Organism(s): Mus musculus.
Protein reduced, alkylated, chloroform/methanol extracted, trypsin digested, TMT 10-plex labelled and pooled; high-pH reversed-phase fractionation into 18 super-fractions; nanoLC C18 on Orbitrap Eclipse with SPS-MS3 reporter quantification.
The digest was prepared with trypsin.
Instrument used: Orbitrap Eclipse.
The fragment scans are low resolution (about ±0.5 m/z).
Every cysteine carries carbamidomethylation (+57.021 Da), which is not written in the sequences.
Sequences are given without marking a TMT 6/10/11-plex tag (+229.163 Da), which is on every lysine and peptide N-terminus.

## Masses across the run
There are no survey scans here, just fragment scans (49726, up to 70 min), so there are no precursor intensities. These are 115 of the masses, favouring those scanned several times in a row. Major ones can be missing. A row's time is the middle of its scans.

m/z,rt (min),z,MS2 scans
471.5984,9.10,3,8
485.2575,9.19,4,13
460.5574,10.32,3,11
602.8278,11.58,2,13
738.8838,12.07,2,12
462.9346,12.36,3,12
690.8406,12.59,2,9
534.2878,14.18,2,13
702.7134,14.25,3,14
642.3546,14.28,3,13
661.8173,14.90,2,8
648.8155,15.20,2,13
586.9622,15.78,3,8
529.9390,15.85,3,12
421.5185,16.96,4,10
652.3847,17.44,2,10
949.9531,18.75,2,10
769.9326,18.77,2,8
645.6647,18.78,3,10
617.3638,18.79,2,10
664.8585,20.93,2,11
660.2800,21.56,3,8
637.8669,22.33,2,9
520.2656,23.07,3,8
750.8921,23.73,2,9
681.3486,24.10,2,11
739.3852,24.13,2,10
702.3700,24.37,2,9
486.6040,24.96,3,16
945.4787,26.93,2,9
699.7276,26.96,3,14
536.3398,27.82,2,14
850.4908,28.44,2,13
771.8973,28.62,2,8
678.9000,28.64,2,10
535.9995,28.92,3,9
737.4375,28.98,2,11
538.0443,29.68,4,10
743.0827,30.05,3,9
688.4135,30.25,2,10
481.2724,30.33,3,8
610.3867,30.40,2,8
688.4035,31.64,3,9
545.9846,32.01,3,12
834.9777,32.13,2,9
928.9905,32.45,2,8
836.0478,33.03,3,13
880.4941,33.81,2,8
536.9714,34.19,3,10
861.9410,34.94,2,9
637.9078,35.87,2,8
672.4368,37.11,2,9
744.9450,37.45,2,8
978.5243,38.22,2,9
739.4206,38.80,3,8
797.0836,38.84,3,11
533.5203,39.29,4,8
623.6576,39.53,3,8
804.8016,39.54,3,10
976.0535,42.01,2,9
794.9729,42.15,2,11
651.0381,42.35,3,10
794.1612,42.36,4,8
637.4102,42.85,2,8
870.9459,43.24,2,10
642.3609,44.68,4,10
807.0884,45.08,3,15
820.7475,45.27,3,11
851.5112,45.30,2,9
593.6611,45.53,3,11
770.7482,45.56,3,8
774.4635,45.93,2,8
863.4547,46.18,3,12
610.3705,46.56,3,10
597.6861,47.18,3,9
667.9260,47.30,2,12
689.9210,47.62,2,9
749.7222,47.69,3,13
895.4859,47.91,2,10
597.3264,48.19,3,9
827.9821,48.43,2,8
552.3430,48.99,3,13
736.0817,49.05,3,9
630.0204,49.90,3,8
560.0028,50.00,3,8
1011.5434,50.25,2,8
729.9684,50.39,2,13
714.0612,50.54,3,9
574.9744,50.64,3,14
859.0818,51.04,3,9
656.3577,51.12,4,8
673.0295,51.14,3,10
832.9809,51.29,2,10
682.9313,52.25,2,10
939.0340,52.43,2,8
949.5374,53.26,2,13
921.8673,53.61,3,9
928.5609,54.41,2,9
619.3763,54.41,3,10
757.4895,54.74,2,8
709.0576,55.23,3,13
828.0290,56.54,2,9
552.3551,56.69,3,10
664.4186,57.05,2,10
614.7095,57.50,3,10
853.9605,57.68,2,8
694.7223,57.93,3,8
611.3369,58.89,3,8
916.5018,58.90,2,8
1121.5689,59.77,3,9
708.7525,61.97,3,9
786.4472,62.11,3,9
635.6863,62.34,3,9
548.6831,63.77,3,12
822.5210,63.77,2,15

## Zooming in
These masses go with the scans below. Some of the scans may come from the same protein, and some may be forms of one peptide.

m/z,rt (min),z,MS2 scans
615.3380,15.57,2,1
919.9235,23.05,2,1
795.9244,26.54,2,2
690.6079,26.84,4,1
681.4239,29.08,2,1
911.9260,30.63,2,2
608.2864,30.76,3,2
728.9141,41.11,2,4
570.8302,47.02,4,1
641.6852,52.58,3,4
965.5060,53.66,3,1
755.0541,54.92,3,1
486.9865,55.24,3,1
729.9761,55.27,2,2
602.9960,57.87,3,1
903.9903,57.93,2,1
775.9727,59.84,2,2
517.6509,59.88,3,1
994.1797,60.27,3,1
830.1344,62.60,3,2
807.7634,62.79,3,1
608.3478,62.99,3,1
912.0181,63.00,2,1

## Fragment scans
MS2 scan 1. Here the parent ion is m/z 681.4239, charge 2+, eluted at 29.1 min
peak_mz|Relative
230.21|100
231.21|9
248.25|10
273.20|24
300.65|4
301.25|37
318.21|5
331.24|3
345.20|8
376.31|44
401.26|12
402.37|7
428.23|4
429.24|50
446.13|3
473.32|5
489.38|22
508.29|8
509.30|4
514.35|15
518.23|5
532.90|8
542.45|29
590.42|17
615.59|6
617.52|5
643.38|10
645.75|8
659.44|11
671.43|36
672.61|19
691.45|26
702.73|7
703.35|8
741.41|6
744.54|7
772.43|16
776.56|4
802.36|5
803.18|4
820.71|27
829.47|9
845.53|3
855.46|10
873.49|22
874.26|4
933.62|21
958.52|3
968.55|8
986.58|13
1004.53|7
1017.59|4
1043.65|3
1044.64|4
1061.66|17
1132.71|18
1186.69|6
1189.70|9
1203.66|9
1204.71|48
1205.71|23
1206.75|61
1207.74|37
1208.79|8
Hits:
1. AQLETTLK, probability 0.99
Source protein: Putative helicase MOV-10 (Mov10, P23249)
Marked peaks: 376.31: y1, 489.38: y2, 590.42: y3, 691.45: y4, 820.71: y5, 933.62: y6, 1061.66: y7, 301.25: b1, 429.24: b2, 542.45: b3, 671.43: b4, 772.43: b5, 873.49: b6, 986.58: b7, 1043.65: y7-H2O, 1044.64: y7-NH3, 855.46: b6-H2O, 968.55: b7-H2O, 273.20: a1, 401.26: a2, 514.35: a3, 643.38: a4, 744.54: a5, 845.53: a6, 958.52: a7

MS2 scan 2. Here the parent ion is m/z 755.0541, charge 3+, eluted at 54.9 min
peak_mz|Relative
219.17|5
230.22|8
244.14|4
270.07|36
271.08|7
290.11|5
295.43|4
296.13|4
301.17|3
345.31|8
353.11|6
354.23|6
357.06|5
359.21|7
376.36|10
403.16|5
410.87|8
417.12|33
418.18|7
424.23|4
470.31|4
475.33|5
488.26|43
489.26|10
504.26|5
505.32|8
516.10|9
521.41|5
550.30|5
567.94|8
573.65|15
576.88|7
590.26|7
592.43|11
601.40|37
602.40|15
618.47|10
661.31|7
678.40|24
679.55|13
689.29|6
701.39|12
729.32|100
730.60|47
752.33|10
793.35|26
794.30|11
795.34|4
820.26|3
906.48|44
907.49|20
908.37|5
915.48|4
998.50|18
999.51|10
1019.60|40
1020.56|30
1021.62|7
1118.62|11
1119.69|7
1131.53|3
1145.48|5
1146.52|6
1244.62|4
Hits:
1. EEIQPGDM[+15.9949]VIIDQFIDR, probability 0.99
Source protein: S-methyl-5'-thioadenosine phosphorylase (Mtap, Q9CQ65)
Marked peaks: 290.11: y2, 403.16: y3, 550.30: y4, 678.40: y5, 793.35: y6, 906.48: y7, 1019.60: y8, 1118.62: y9, 359.21: b1, 488.26: b2, 601.40: b3, 729.32: b4, 998.50: b7, 1145.48: b8, 573.65: b8++, 1244.62: b9, 661.31: y5-NH3, 470.31: b2-H2O, 701.39: a4, 489.26: b2 M+1, 602.40: b3 M+1, 794.30: y6 M+1, 907.49: y7 M+1, 999.51: b7 M+1, 1020.56: y8 M+1, 1119.69: y9 M+1

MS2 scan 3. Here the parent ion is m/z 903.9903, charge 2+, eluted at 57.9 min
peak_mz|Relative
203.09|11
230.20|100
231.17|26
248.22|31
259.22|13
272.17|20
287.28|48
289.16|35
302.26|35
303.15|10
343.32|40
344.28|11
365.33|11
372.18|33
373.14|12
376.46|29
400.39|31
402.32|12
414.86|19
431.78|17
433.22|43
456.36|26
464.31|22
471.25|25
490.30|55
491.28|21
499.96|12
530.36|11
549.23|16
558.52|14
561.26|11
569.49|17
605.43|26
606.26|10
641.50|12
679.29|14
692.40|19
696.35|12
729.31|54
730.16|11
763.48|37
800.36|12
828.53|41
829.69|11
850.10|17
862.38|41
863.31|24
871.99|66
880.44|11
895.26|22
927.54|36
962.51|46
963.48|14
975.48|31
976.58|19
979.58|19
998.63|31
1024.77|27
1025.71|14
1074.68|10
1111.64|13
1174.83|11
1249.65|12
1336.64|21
Hits:
1. GLASGNVVALFMENR, probability 0.99
Source protein: Long-chain fatty acid transport protein 4 (Slc27a4, Q91VE0)
Marked peaks: 289.16: y2, 549.23: y4, 696.35: y5, 880.44: y7, 979.58: y8, 490.30: y8++, 1249.65: y11, 1336.64: y12, 287.28: b1, 400.39: b2, 471.25: b3, 558.52: b4, 729.31: b6, 828.53: b7, 927.54: b8, 998.63: b9, 1111.64: b10, 272.17: y2-NH3, 679.29: y5-NH3, 259.22: a1, 372.18: a2, 530.36: a4, 895.26: parent-H2O++, 730.16: b6 M+1, 829.69: b7 M+1

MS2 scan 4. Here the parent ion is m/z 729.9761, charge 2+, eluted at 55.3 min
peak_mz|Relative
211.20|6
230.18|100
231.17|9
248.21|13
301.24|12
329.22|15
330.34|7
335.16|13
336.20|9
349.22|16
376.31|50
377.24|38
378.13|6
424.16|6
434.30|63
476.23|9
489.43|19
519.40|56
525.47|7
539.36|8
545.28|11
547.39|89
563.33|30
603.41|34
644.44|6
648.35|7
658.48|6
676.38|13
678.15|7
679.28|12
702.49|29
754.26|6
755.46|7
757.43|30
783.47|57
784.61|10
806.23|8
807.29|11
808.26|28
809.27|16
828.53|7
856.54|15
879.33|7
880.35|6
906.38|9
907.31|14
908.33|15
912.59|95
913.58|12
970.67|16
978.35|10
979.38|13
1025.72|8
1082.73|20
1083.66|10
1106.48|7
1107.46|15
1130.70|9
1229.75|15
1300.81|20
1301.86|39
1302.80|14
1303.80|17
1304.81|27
Hits:
1. FGLPIVNLK, probability 0.99
Source protein: Collagen alpha-1(XV) chain (Col15a1, O35206)
Marked peaks: 376.31: y1, 489.43: y2, 603.41: y3, 702.49: y4, 912.59: y6, 1025.72: y7, 1082.73: y8, 434.30: b2, 547.39: b3, 644.44: b4, 757.43: b5, 856.54: b6, 970.67: b7, 349.22: a1, 519.40: a3, 828.53: a6, 913.58: y6 M+1

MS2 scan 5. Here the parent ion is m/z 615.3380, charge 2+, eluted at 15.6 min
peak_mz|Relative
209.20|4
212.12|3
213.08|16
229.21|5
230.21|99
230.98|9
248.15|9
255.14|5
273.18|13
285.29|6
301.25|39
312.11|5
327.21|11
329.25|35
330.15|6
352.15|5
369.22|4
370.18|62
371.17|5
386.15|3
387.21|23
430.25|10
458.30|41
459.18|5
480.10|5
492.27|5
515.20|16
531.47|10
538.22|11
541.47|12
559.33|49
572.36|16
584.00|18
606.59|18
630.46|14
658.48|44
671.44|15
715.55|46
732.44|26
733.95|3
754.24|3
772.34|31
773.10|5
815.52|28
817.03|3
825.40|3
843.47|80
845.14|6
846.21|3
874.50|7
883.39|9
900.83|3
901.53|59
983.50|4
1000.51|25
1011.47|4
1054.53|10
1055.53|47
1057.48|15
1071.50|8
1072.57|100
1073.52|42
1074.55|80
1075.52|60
Hits:
1. VETVGQPDR, probability 0.99
Source protein: Cytokine receptor-like factor 3 (Crlf3, Q9Z2L7)
Marked peaks: 387.21: y3, 515.20: y4, 572.36: y5, 671.44: y6, 772.34: y7, 901.53: y8, 329.25: b1, 458.30: b2, 559.33: b3, 658.48: b4, 715.55: b5, 843.47: b6, 1055.53: b8, 273.18: y2-NH3, 369.22: y3-H2O, 370.18: y3-NH3, 327.21: y6-H2O++, 883.39: y8-H2O, 541.47: b3-H2O, 825.40: b6-H2O, 301.25: a1, 430.25: a2, 531.47: a3, 630.46: a4, 815.52: a6, 606.59: parent-H2O++, 371.17: y3-NH3 M+1, 459.18: b2 M+1

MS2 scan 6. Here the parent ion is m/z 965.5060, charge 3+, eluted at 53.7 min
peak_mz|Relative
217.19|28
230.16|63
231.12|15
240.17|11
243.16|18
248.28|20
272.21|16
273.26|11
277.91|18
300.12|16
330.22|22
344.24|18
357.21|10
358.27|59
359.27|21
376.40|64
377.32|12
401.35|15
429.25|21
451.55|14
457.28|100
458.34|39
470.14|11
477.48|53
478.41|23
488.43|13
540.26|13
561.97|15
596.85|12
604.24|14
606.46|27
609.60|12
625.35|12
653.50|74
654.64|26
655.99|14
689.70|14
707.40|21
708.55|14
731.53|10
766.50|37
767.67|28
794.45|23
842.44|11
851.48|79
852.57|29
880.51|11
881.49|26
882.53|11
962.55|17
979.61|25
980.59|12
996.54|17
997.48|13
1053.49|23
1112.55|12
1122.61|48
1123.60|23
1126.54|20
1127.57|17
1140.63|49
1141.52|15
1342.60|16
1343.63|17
Hits:
1. QVPVLDDGSLEGITDFQGSTETK, probability 0.99
Source protein: Tapasin-related protein (Tapbpl, Q8VD31)
Marked peaks: 376.40: y1, 477.48: y2, 606.46: y3, 707.40: y4, 794.45: y5, 851.48: y6, 979.61: y7, 1126.54: y8, 1342.60: y10, 358.27: b1, 457.28: b2, 653.50: b4, 766.50: b5, 881.49: b6, 996.54: b7, 1053.49: b8, 1140.63: b9, 962.55: y7-NH3, 1122.61: b9-H2O, 330.22: a1, 429.25: a2, 1112.55: y19-H2O++ or a9, 377.32: y1 M+1, 458.34: b2 M+1, 478.41: y2 M+1, 654.64: b4 M+1, 852.57: y6 M+1, 882.53: b6 M+1, 980.59: y7 M+1, 997.48: b7 M+1, 1127.57: y8 M+1, 1141.52: b9 M+1

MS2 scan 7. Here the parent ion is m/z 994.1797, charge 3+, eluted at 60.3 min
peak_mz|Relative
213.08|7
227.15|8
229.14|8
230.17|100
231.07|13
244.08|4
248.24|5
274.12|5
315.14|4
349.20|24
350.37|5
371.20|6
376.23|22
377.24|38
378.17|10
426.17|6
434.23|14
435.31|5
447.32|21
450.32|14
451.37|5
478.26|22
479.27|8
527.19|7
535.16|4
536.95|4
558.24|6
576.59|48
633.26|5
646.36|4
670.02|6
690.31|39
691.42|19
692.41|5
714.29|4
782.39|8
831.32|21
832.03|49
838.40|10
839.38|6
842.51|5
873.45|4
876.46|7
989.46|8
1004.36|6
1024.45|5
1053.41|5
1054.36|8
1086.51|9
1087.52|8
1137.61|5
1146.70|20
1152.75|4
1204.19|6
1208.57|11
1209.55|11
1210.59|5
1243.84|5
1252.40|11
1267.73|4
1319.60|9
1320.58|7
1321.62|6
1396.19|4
Hits:
1. FTPDWQSLDSRPLPSWFDEAK, probability 0.99
Source protein: Tissue alpha-L-fucosidase (Fuca1, Q99LJ1)
Marked peaks: 376.23: y1, 447.32: y2, 838.40: y5, 1024.45: y6, 1208.57: y8, 831.32: y12++, 1252.40: y19++, 377.24: b1, 478.26: b2, 690.31: b4, 876.46: b5, 1004.36: b6, 1319.60: b9, 782.39: b11++, 1267.73: b19++, 349.20: a1, 450.32: a2, 378.17: b1 M+1, 479.27: b2 M+1, 839.38: y5 M+1, 1209.55: y8 M+1, 1320.58: b9 M+1

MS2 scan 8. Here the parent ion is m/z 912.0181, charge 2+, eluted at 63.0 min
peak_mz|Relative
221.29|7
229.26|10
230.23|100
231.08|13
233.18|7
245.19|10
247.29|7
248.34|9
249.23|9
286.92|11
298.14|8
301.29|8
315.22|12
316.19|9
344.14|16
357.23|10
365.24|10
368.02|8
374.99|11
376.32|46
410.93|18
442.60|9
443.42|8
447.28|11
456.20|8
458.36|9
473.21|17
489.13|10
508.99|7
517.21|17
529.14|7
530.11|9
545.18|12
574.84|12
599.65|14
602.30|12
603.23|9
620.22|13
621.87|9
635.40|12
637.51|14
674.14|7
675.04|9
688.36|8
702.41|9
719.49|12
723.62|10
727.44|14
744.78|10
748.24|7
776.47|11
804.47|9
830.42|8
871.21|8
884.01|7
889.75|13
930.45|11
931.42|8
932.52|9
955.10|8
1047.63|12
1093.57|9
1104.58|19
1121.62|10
Hits:
1. NEFVGLWLGMAK, probability 0.99
Source protein: Long-chain fatty acid transport protein 4 (Slc27a4, Q91VE0)
Marked peaks: 376.32: y1, 447.28: y2, 635.40: y4, 1047.63: y7, 1104.58: y8, 344.14: b1, 473.21: b2, 620.22: b3, 719.49: b4, 776.47: b5, 456.20: b2-NH3, 602.30: b3-H2O, 702.41: b4-NH3

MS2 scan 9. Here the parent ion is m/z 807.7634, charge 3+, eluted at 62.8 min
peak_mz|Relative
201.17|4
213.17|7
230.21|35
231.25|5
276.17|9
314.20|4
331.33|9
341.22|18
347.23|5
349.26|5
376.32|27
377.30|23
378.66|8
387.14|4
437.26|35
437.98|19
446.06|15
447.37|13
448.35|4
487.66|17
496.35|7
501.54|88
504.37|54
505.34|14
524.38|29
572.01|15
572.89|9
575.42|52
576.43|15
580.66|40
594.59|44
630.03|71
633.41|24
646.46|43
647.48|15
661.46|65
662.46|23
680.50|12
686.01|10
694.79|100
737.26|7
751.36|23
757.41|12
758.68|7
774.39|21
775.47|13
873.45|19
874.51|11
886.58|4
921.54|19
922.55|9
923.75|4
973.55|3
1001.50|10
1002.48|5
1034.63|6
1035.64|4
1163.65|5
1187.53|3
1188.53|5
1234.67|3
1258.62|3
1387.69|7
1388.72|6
Hits:
1. FFHPDQWAELFQAAGAK, probability 0.99
Source protein: Tissue alpha-L-fucosidase (Fuca1, Q99LJ1)
Marked peaks: 376.32: y1, 447.37: y2, 504.37: y3, 575.42: y4, 646.46: y5, 774.39: y6, 921.54: y7, 1034.63: y8, 1163.65: y9, 1234.67: y10, 524.38: b2, 661.46: b3, 331.33: b3++, 873.45: b5, 437.26: b5++, 1001.50: b6, 501.54: b6++, 1187.53: b7, 594.59: b7++, 1258.62: b8, 630.03: b8++, 1387.69: b9, 694.79: b9++, 751.36: b10++, 757.41: y6-NH3, 349.26: a1, 496.35: a2, 633.41: a3, 973.55: a6, 448.35: y2 M+1, 505.34: y3 M+1, 576.43: y4 M+1, 647.48: y5 M+1, 662.46: b3 M+1, 775.47: y6 M+1, 874.51: b5 M+1, 922.55: y7 M+1, 1002.48: b6 M+1, 1035.64: y8 M+1, 1388.72: b9 M+1

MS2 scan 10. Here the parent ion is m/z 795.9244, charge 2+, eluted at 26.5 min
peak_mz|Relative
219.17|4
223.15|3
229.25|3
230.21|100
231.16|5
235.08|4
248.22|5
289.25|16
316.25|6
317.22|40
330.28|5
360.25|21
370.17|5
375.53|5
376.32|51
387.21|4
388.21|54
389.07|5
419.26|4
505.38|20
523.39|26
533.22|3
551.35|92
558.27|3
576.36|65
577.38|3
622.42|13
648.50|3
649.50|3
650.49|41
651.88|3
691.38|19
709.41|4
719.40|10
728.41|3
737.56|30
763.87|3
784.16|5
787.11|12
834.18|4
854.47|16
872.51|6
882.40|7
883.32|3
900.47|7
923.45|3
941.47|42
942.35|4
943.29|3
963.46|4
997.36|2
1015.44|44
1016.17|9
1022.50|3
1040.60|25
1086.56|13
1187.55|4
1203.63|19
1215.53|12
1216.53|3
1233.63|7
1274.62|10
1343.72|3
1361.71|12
Hits:
1. SAYVSYDAEK, probability 0.99
Source protein: Transmembrane protein 106B (Tmem106b, Q80X71)
Marked peaks: 376.32: y1, 505.38: y2, 576.36: y3, 691.38: y4, 854.47: y5, 941.47: y6, 1040.60: y7, 1203.63: y8, 1274.62: y9, 317.22: b1, 388.21: b2, 551.35: b3, 650.49: b4, 737.56: b5, 900.47: b6, 1015.44: b7, 1086.56: b8, 1215.53: b9, 923.45: y6-H2O, 1022.50: y7-H2O, 370.17: b2-H2O, 533.22: b3-H2O, 719.40: b5-H2O, 882.40: b6-H2O, 289.25: a1, 360.25: a2, 523.39: a3, 622.42: a4, 709.41: a5, 872.51: a6, 787.11: parent-H2O++, 389.07: b2 M+1, 577.38: y3 M+1, 883.32: b6-H2O M+1, 942.35: y6 M+1, 1216.53: b9 M+1

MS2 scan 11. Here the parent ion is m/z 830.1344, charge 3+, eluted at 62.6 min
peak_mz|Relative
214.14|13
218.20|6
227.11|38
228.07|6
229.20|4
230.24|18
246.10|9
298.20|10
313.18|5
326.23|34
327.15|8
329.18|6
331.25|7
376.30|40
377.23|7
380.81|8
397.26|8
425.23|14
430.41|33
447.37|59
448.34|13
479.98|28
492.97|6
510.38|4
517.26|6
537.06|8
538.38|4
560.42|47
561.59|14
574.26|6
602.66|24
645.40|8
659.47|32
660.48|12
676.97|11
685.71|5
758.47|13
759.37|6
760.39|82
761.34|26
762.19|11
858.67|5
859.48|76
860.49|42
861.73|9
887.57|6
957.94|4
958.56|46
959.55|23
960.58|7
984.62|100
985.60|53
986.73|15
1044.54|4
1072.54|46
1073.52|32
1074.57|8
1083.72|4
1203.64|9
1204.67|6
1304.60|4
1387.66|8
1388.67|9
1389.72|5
Hits:
1. TWGADVVNMTTVPEVVLAK, probability 0.99
Source protein: S-methyl-5'-thioadenosine phosphorylase (Mtap, Q9CQ65)
Marked peaks: 376.30: y1, 447.37: y2, 560.42: y3, 659.47: y4, 758.47: y5, 887.57: y6, 984.62: y7, 492.97: y7++, 1083.72: y8, 957.94: y16++, 331.25: b1, 517.26: b2, 574.26: b3, 645.40: b4, 760.39: b5, 859.48: b6, 958.56: b7, 479.98: b7++, 1072.54: b8, 1203.64: b9, 602.66: b9++, 1304.60: b10, 1387.66: b11-H2O, 1388.67: b11-NH3, 1044.54: a8, 377.23: y1 M+1, 448.34: y2 M+1, 561.59: y3 M+1, 660.48: y4 M+1, 759.37: y5 M+1, 761.34: b5 M+1, 860.49: b6 M+1, 959.55: b7 M+1, 985.60: y7 M+1, 1073.52: b8 M+1, 1204.67: b9 M+1, 1389.72: b11-NH3 M+1

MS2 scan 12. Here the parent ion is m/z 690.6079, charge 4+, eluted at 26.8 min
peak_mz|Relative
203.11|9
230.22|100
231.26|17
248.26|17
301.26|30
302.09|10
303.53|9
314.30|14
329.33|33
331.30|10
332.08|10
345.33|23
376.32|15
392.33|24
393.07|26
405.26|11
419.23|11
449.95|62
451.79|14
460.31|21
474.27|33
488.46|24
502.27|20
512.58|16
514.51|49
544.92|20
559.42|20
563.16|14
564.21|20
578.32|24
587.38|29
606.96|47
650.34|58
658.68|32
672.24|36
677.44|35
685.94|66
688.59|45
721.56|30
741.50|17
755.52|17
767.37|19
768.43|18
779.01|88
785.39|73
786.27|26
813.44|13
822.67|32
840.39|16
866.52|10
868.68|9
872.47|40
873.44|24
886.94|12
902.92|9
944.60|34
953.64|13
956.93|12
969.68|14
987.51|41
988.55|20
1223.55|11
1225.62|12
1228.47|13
Hits:
1. VPKDEQGSAADSEDSPTIEAVR, probability 0.99
Source protein: Delta-aminolevulinic acid dehydratase (Alad, P10518)
Marked peaks: 345.33: y3, 474.27: y4, 587.38: y5, 688.59: y6, 785.39: y7, 872.47: y8, 987.51: y9, 329.33: b1, 392.33: b3++, 449.95: b4++, 514.51: b5++, 578.32: b6++, 606.96: b7++, 650.34: b8++, 685.94: b9++, 721.56: b10++, 822.67: b12++, 886.94: b13++, 944.60: b14++, 813.44: b12-H2O++, 301.26: a1, 755.52: a3, 779.01: b11++ or y20+++, 786.27: y7 M+1, 873.44: y8 M+1, 988.55: y9 M+1

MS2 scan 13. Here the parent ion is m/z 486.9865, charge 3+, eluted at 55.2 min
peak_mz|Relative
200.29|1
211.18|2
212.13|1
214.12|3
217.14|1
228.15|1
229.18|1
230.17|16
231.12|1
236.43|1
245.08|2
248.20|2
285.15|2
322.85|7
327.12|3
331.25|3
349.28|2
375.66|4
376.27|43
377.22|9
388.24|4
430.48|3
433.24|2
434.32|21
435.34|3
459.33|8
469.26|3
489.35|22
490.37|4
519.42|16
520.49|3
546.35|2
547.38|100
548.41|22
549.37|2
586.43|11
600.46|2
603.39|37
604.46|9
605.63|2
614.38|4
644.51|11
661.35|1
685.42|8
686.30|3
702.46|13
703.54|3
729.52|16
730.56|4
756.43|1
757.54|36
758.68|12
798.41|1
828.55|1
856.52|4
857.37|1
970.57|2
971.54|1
The same neutral mass as scan 4, at another charge and at about the same time. The peaks in common include that scan's b4, b5, b6, b7, y1, y2, y3 and y4.
Hits:
1. FGLPIVNLK, probability 0.99
Source protein: Collagen alpha-1(XV) chain (Col15a1, O35206)
Marked peaks: 376.27: y1, 489.35: y2, 603.39: y3, 702.46: y4, 434.32: b2, 547.38: b3, 644.51: b4, 322.85: b4++, 757.54: b5, 856.52: b6, 970.57: b7, 586.43: y3-NH3, 685.42: y4-NH3, 349.28: a1, 519.42: a3, 729.52: a5, 435.34: b2 M+1, 490.37: y2 M+1, 548.41: b3 M+1, 604.46: y3 M+1, 686.30: y4-NH3 M+1, 703.54: y4 M+1, 758.68: b5 M+1, 857.37: b6 M+1, 971.54: b7 M+1

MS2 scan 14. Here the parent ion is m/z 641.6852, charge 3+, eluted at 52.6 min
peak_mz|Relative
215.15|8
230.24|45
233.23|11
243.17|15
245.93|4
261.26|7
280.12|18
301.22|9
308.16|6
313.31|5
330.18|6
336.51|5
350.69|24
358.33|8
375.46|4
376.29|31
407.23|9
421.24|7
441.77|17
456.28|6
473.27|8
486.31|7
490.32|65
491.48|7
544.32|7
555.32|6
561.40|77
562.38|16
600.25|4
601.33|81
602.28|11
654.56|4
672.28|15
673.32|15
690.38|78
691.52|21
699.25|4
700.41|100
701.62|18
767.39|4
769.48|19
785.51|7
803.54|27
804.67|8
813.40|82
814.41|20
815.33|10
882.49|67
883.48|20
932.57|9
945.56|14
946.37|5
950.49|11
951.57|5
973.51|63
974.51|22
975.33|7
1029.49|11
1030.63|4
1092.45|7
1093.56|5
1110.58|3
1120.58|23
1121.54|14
Hits:
1. QQDVLCFLEANK, probability 0.99
Source protein: Adapter Sh3bgrl (Sh3bgrl, Q9JJU8)
Marked peaks: 376.29: y1, 490.32: y2, 561.40: y3, 690.38: y4, 803.54: y5, 950.49: y6, 1110.58: y7, 486.31: b2, 601.33: b3, 301.22: b3++, 700.41: b4, 350.69: b4++, 813.40: b5, 407.23: b5++, 973.51: b6, 1120.58: b7, 473.27: y2-NH3, 544.32: y3-NH3, 932.57: y6-H2O, 330.18: a1, 491.48: y2 M+1, 562.38: y3 M+1, 602.28: b3 M+1, 691.52: y4 M+1, 804.67: y5 M+1, 814.41: b5 M+1, 951.57: y6 M+1, 974.51: b6 M+1, 1121.54: b7 M+1

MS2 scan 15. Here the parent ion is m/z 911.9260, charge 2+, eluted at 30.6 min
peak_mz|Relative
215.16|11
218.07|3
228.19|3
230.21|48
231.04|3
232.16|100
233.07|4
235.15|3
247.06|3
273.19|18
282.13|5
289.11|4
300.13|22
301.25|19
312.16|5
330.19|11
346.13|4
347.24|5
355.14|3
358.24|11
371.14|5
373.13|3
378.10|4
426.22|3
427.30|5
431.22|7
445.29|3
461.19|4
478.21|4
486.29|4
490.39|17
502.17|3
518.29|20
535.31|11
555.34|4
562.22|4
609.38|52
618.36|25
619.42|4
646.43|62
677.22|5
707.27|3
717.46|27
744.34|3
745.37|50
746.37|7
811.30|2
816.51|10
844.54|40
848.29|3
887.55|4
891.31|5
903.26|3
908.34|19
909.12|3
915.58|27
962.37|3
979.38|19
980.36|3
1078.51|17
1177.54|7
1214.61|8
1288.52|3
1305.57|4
Hits:
1. AGCQVVAPSDMMDGR, probability 0.99
Source protein: Delta-aminolevulinic acid dehydratase (Alad, P10518)
Marked peaks: 232.16: y2, 347.24: y3, 478.21: y4, 609.38: y5, 811.30: y7, 908.34: y8, 979.38: y9, 1078.51: y10, 1177.54: y11, 1305.57: y12, 301.25: b1, 358.24: b2, 518.29: b3, 646.43: b4, 745.37: b5, 844.54: b6, 915.58: b7, 1214.61: b10, 215.16: y2-NH3, 461.19: y4-NH3, 707.27: y6-NH3, 891.31: y8-NH3, 962.37: y9-NH3, 1288.52: y12-NH3, 273.19: a1, 618.36: a4, 717.46: a5, 816.51: a6, 887.55: a7, 330.19: y3-NH3 or a2, 490.39: y9++ or a3, 746.37: b5 M+1, 980.36: y9 M+1

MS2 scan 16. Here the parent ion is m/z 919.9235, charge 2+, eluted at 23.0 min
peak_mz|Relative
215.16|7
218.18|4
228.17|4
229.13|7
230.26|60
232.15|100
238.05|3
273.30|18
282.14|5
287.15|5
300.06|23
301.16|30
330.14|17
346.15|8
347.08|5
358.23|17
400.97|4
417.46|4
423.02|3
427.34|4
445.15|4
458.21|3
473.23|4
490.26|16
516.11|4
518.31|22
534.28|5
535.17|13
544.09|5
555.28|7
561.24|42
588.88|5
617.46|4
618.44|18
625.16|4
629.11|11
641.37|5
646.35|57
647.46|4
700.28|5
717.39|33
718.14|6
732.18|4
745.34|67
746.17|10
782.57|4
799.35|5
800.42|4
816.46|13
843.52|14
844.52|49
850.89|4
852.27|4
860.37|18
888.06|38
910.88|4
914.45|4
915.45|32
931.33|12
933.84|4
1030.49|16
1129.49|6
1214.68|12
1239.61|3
Compared with scan 15, this peptide measures about 15.99 Da heavier. Shared peaks include that scan's b2, b3, b4, b5, b6, b7, b10 and y2. Moved by the same mass: scan 15's y5 to 625.16.
Hits:
1. AGCQVVAPSDM[+15.9949]MDGR, probability 0.55
2. AGCQVVAPSDMM[+15.9949]DGR, probability 0.40
The peaks do not settle the modification site.
Source protein: Delta-aminolevulinic acid dehydratase (Alad, P10518)
Marked peaks, assuming the first: 232.15: y2, 625.16: y5, 301.16: b1, 358.23: b2, 518.31: b3, 646.35: b4, 745.34: b5, 844.52: b6, 915.45: b7, 1214.68: b10, 215.16: y2-NH3, 273.30: a1, 490.26: a3, 618.44: a4, 717.39: a5, 816.46: a6, 330.14: y3-NH3 or a2, 910.88: parent-H2O++, 647.46: b4 M+1, 746.17: b5 M+1

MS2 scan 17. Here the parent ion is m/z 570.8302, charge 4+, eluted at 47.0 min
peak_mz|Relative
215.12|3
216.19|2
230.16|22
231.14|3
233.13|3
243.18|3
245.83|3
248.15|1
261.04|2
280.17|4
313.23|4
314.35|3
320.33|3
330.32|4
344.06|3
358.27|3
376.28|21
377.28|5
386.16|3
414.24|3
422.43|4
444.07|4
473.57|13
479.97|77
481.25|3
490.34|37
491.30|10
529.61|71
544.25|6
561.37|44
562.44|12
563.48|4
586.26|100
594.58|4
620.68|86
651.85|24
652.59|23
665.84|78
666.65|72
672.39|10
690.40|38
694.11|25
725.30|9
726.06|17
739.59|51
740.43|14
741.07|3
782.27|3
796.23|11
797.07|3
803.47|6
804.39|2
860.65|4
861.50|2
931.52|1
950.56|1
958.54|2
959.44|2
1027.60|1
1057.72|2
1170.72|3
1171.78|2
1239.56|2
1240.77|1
Relative to scan 14, this peptide measures about 357.26 Da heavier. Recurring here: that scan's y1, y2, y3, y4, y5 and y6. Shifted by that mass, divided by the ion's charge: that scan's b3 to 958.54 (b4 here), b3++ to 479.97 (b4++ here), b4 to 1057.72 (b5 here), b4++ to 529.61 (b5++ here), b5 to 1170.72 (b6 here).
Hits:
1. KQQDVLCFLEANK, probability 0.99
Source protein: Adapter Sh3bgrl (Sh3bgrl, Q9JJU8)
Marked peaks: 376.28: y1, 490.34: y2, 245.83: y2++, 561.37: y3, 690.40: y4, 803.47: y5, 950.56: y6, 422.43: b3++, 958.54: b4, 479.97: b4++, 1057.72: b5, 529.61: b5++, 1170.72: b6, 586.26: b6++, 665.84: b7++, 739.59: b8++, 796.23: b9++, 860.65: b10++, 544.25: y3-NH3, 672.39: y4-H2O, 377.28: y1 M+1, 491.30: y2 M+1, 562.44: y3 M+1, 804.39: y5 M+1, 1171.78: b6 M+1

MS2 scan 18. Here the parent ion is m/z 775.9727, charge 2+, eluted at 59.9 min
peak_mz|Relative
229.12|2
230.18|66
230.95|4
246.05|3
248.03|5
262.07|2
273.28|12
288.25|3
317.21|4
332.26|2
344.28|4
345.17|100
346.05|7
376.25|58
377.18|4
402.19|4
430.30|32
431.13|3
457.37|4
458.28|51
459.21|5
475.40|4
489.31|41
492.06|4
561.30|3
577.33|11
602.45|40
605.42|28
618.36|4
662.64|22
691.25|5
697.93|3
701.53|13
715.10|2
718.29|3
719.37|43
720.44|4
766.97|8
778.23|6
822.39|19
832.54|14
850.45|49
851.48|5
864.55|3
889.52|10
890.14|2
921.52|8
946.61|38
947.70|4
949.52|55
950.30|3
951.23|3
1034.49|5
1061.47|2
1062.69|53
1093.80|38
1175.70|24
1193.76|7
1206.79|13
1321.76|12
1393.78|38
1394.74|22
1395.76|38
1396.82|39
Hits:
1. DIFGGMVLLK, probability 0.99
Source protein: Long-chain fatty acid transport protein 4 (Slc27a4, Q91VE0)
Marked peaks: 376.25: y1, 489.31: y2, 602.45: y3, 701.53: y4, 832.54: y5, 889.52: y6, 946.61: y7, 1093.80: y8, 1206.79: y9, 345.17: b1, 458.28: b2, 605.42: b3, 719.37: b5, 850.45: b6, 949.52: b7, 1062.69: b8, 1175.70: b9, 317.21: a1, 430.30: a2, 577.33: a3, 822.39: a6, 921.52: a7, 766.97: parent-H2O++, 377.18: y1 M+1, 459.21: b2 M+1, 720.44: b5 M+1, 851.48: b6 M+1, 947.70: y7 M+1

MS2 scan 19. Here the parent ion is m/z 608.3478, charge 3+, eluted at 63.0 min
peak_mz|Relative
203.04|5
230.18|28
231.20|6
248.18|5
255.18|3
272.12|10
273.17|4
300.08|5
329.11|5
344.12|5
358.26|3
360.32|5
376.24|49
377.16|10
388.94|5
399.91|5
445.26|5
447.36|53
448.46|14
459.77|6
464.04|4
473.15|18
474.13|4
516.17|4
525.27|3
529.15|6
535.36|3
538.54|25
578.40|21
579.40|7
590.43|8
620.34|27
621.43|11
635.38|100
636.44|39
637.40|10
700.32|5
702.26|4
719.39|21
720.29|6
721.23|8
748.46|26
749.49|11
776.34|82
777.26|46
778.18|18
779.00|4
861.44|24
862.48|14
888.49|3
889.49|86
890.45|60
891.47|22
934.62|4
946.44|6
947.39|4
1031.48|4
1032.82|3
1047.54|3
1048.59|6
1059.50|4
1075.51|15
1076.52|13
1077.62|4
The same neutral mass as scan 8, at another charge and at about the same time. Recurring here: scan 8's b2, b3, b4, b5, y1, y2, y4 and y7.
Hits:
1. NEFVGLWLGMAK, probability 0.99
Source protein: Long-chain fatty acid transport protein 4 (Slc27a4, Q91VE0)
Marked peaks: 376.24: y1, 447.36: y2, 578.40: y3, 635.38: y4, 748.46: y5, 934.62: y6, 1047.54: y7, 344.12: b1, 473.15: b2, 620.34: b3, 719.39: b4, 776.34: b5, 889.49: b6, 1075.51: b7, 538.54: b7++, 358.26: y1-H2O, 377.16: y1 M+1, 448.46: y2 M+1, 474.13: b2 M+1, 579.40: y3 M+1, 621.43: b3 M+1, 636.44: y4 M+1, 720.29: b4 M+1, 749.49: y5 M+1, 777.26: b5 M+1, 890.45: b6 M+1, 1076.52: b7 M+1

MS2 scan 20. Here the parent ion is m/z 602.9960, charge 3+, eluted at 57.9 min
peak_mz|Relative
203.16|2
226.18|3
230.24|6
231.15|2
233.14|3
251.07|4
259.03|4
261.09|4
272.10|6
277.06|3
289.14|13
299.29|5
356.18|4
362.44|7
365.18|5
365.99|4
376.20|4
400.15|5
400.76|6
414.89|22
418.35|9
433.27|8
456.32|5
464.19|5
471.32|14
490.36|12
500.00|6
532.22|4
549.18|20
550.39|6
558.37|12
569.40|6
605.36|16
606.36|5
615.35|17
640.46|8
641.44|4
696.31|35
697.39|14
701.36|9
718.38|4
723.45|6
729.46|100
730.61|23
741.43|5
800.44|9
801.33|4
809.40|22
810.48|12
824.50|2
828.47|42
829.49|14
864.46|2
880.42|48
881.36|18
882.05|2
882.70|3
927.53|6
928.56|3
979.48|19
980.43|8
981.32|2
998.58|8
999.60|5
Same neutral mass as scan 3, at another charge and at about the same time. The peaks in common include scan 3's b8, b9, y2, y4, y5, y7, y8 and y8++.
Hits:
1. GLASGNVVALFMENR, probability 0.99
Source protein: Long-chain fatty acid transport protein 4 (Slc27a4, Q91VE0)
Marked peaks: 289.14: y2, 418.35: y3, 549.18: y4, 696.31: y5, 809.40: y6, 880.42: y7, 979.48: y8, 490.36: y8++, 471.32: b3, 558.37: b4, 615.35: b5, 729.46: b6, 828.47: b7, 414.89: b7++, 927.53: b8, 998.58: b9, 272.10: y2-NH3, 532.22: y4-NH3, 701.36: a6, 697.39: y5 M+1, 730.61: b6 M+1, 829.49: b7 M+1, 881.36: y7 M+1, 928.56: b8 M+1, 980.43: y8 M+1, 999.60: b9 M+1

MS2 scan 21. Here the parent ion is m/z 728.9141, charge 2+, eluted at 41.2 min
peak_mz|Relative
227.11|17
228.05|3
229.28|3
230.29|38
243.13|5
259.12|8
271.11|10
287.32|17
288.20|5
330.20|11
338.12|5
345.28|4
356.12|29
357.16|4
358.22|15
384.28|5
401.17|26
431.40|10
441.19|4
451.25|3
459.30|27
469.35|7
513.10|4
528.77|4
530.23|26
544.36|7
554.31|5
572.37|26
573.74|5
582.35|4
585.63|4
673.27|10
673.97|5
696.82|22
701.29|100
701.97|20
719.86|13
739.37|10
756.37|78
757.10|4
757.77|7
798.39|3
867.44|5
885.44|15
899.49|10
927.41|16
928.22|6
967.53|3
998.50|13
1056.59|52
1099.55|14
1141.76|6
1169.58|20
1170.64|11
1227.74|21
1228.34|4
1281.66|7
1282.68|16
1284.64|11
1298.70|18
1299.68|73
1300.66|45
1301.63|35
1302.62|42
Hits:
1. GATLEPEELLR, probability 0.99
Source protein: Tapasin-related protein (Tapbpl, Q8VD31)
Marked peaks: 401.17: y3, 530.23: y4, 756.37: y6, 885.44: y7, 998.50: y8, 1099.55: y9, 287.32: b1, 358.22: b2, 459.30: b3, 572.37: b4, 701.29: b5, 798.39: b6, 927.41: b7, 1056.59: b8, 1169.58: b9, 1282.68: b10, 271.11: y2-NH3, 384.28: y3-NH3, 739.37: y6-NH3, 867.44: y7-H2O, 441.19: b3-H2O, 554.31: b4-H2O, 259.12: a1, 330.20: a2, 431.40: a3, 544.36: a4, 899.49: a7, 719.86: parent-H2O++, 928.22: b7 M+1

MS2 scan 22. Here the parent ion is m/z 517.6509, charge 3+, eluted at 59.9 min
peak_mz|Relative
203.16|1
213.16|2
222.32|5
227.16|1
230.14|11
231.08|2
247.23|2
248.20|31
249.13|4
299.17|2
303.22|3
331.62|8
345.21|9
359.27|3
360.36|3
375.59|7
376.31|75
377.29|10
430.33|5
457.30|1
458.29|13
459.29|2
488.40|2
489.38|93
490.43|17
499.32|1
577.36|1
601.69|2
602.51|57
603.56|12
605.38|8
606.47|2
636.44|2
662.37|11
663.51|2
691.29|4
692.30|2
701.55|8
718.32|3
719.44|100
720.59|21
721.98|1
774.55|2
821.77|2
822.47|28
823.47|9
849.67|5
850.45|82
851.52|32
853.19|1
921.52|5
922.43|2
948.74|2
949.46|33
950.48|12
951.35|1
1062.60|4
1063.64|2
Same neutral mass as scan 18, at another charge and at about the same time. The peaks in common include that scan's b5, b6, b7, b8, y1, y2, y3 and y4.
Hits:
1. DIFGGMVLLK, probability 0.99
Source protein: Long-chain fatty acid transport protein 4 (Slc27a4, Q91VE0)
Marked peaks: 376.31: y1, 489.38: y2, 602.51: y3, 701.55: y4, 345.21: b1, 458.29: b2, 605.38: b3, 303.22: b3++, 662.37: b4, 331.62: b4++, 719.44: b5, 360.36: b5++, 850.45: b6, 949.46: b7, 1062.60: b8, 359.27: y1-NH3, 430.33: a2, 822.47: a6, 377.29: y1 M+1, 459.29: b2 M+1, 490.43: y2 M+1, 603.56: y3 M+1, 606.47: b3 M+1, 663.51: b4 M+1, 720.59: b5 M+1, 851.52: b6 M+1, 950.48: b7 M+1, 1063.64: b8 M+1

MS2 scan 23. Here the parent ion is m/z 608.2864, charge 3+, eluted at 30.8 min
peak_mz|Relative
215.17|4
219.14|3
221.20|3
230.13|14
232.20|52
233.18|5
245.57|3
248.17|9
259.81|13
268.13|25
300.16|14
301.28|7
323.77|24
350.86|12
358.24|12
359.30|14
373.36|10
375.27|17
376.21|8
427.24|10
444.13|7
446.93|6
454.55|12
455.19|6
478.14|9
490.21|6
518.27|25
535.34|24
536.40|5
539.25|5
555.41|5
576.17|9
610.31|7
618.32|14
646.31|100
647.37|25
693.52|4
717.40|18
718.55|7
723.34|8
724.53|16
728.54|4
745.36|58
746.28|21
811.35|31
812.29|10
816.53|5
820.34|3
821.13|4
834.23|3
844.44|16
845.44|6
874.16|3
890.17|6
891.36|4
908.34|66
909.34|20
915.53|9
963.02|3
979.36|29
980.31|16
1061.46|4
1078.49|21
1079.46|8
Same neutral mass as scan 15, at another charge and at about the same time. Shared peaks include that scan's b6, b7, y2, y4, y7, y8, y9 and y10.
Hits:
1. AGCQVVAPSDMMDGR, probability 0.99
Source protein: Delta-aminolevulinic acid dehydratase (Alad, P10518)
Marked peaks: 232.20: y2, 478.14: y4, 811.35: y7, 908.34: y8, 454.55: y8++, 979.36: y9, 1078.49: y10, 358.24: b2, 518.27: b3, 259.81: b3++, 646.31: b4, 323.77: b4++, 745.36: b5, 373.36: b5++, 844.44: b6, 915.53: b7, 215.17: y2-NH3, 1061.46: y10-NH3, 618.32: a4, 717.40: a5, 647.37: b4 M+1, 746.28: b5 M+1, 812.29: y7 M+1, 845.44: b6 M+1, 909.34: y8 M+1, 980.31: y9 M+1, 1079.46: y10 M+1

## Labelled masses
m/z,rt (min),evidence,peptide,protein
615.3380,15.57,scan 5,VETVGQPDR,Crlf3
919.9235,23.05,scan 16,AGCQVVAPSDM[+15.9949]MDGR (site uncertain),Alad
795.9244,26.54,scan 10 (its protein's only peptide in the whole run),SAYVSYDAEK,Tmem106b (rests on one peptide)
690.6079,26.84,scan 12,VPKDEQGSAADSEDSPTIEAVR,Alad
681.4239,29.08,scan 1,AQLETTLK,Mov10
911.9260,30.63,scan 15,AGCQVVAPSDMMDGR,Alad
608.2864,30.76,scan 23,AGCQVVAPSDMMDGR,Alad
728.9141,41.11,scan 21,GATLEPEELLR,Tapbpl
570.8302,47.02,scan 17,KQQDVLCFLEANK,Sh3bgrl
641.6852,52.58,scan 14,QQDVLCFLEANK,Sh3bgrl
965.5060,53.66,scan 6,QVPVLDDGSLEGITDFQGSTETK,Tapbpl
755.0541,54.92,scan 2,EEIQPGDM[+15.9949]VIIDQFIDR,Mtap
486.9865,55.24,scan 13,FGLPIVNLK,Col15a1
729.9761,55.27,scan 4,FGLPIVNLK,Col15a1
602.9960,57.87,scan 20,GLASGNVVALFMENR,Slc27a4
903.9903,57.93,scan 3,GLASGNVVALFMENR,Slc27a4
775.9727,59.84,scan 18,DIFGGMVLLK,Slc27a4
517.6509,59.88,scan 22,DIFGGMVLLK,Slc27a4
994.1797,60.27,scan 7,FTPDWQSLDSRPLPSWFDEAK,Fuca1
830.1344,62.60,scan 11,TWGADVVNMTTVPEVVLAK,Mtap
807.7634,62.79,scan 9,FFHPDQWAELFQAAGAK,Fuca1
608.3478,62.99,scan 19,NEFVGLWLGMAK,Slc27a4
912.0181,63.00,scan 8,NEFVGLWLGMAK,Slc27a4

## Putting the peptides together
- Scans 2 and 11: 2 peptides of S-methyl-5'-thioadenosine phosphorylase (Mtap, Q9CQ65). These scans cover residues 100-116 and 188-206 of its 283 residues.
- Scans 3, 8, 18, 19, 20 and 22: 3 peptides of Long-chain fatty acid transport protein 4 (Slc27a4, Q91VE0). These scans cover residues 52-61 and 122-148 of its 643 residues.
- Scans 6 and 21: 2 peptides of Tapasin-related protein (Tapbpl, Q8VD31). These scans cover residues 70-92 and 257-267 of its 451 residues.
- Scans 7 and 9: 2 peptides of Tissue alpha-L-fucosidase (Fuca1, Q99LJ1). These scans cover residues 23-43 and 100-116 of its 452 residues.
- Scans 12, 15, 16 and 23: 2 peptides of Delta-aminolevulinic acid dehydratase (Alad, P10518). These scans cover residues 85-106 and 160-174 of its 330 residues.
- Scans 14 and 17: 2 peptides of Adapter Sh3bgrl (Sh3bgrl, Q9JJU8). These scans cover residues 19-31 of its 114 residues.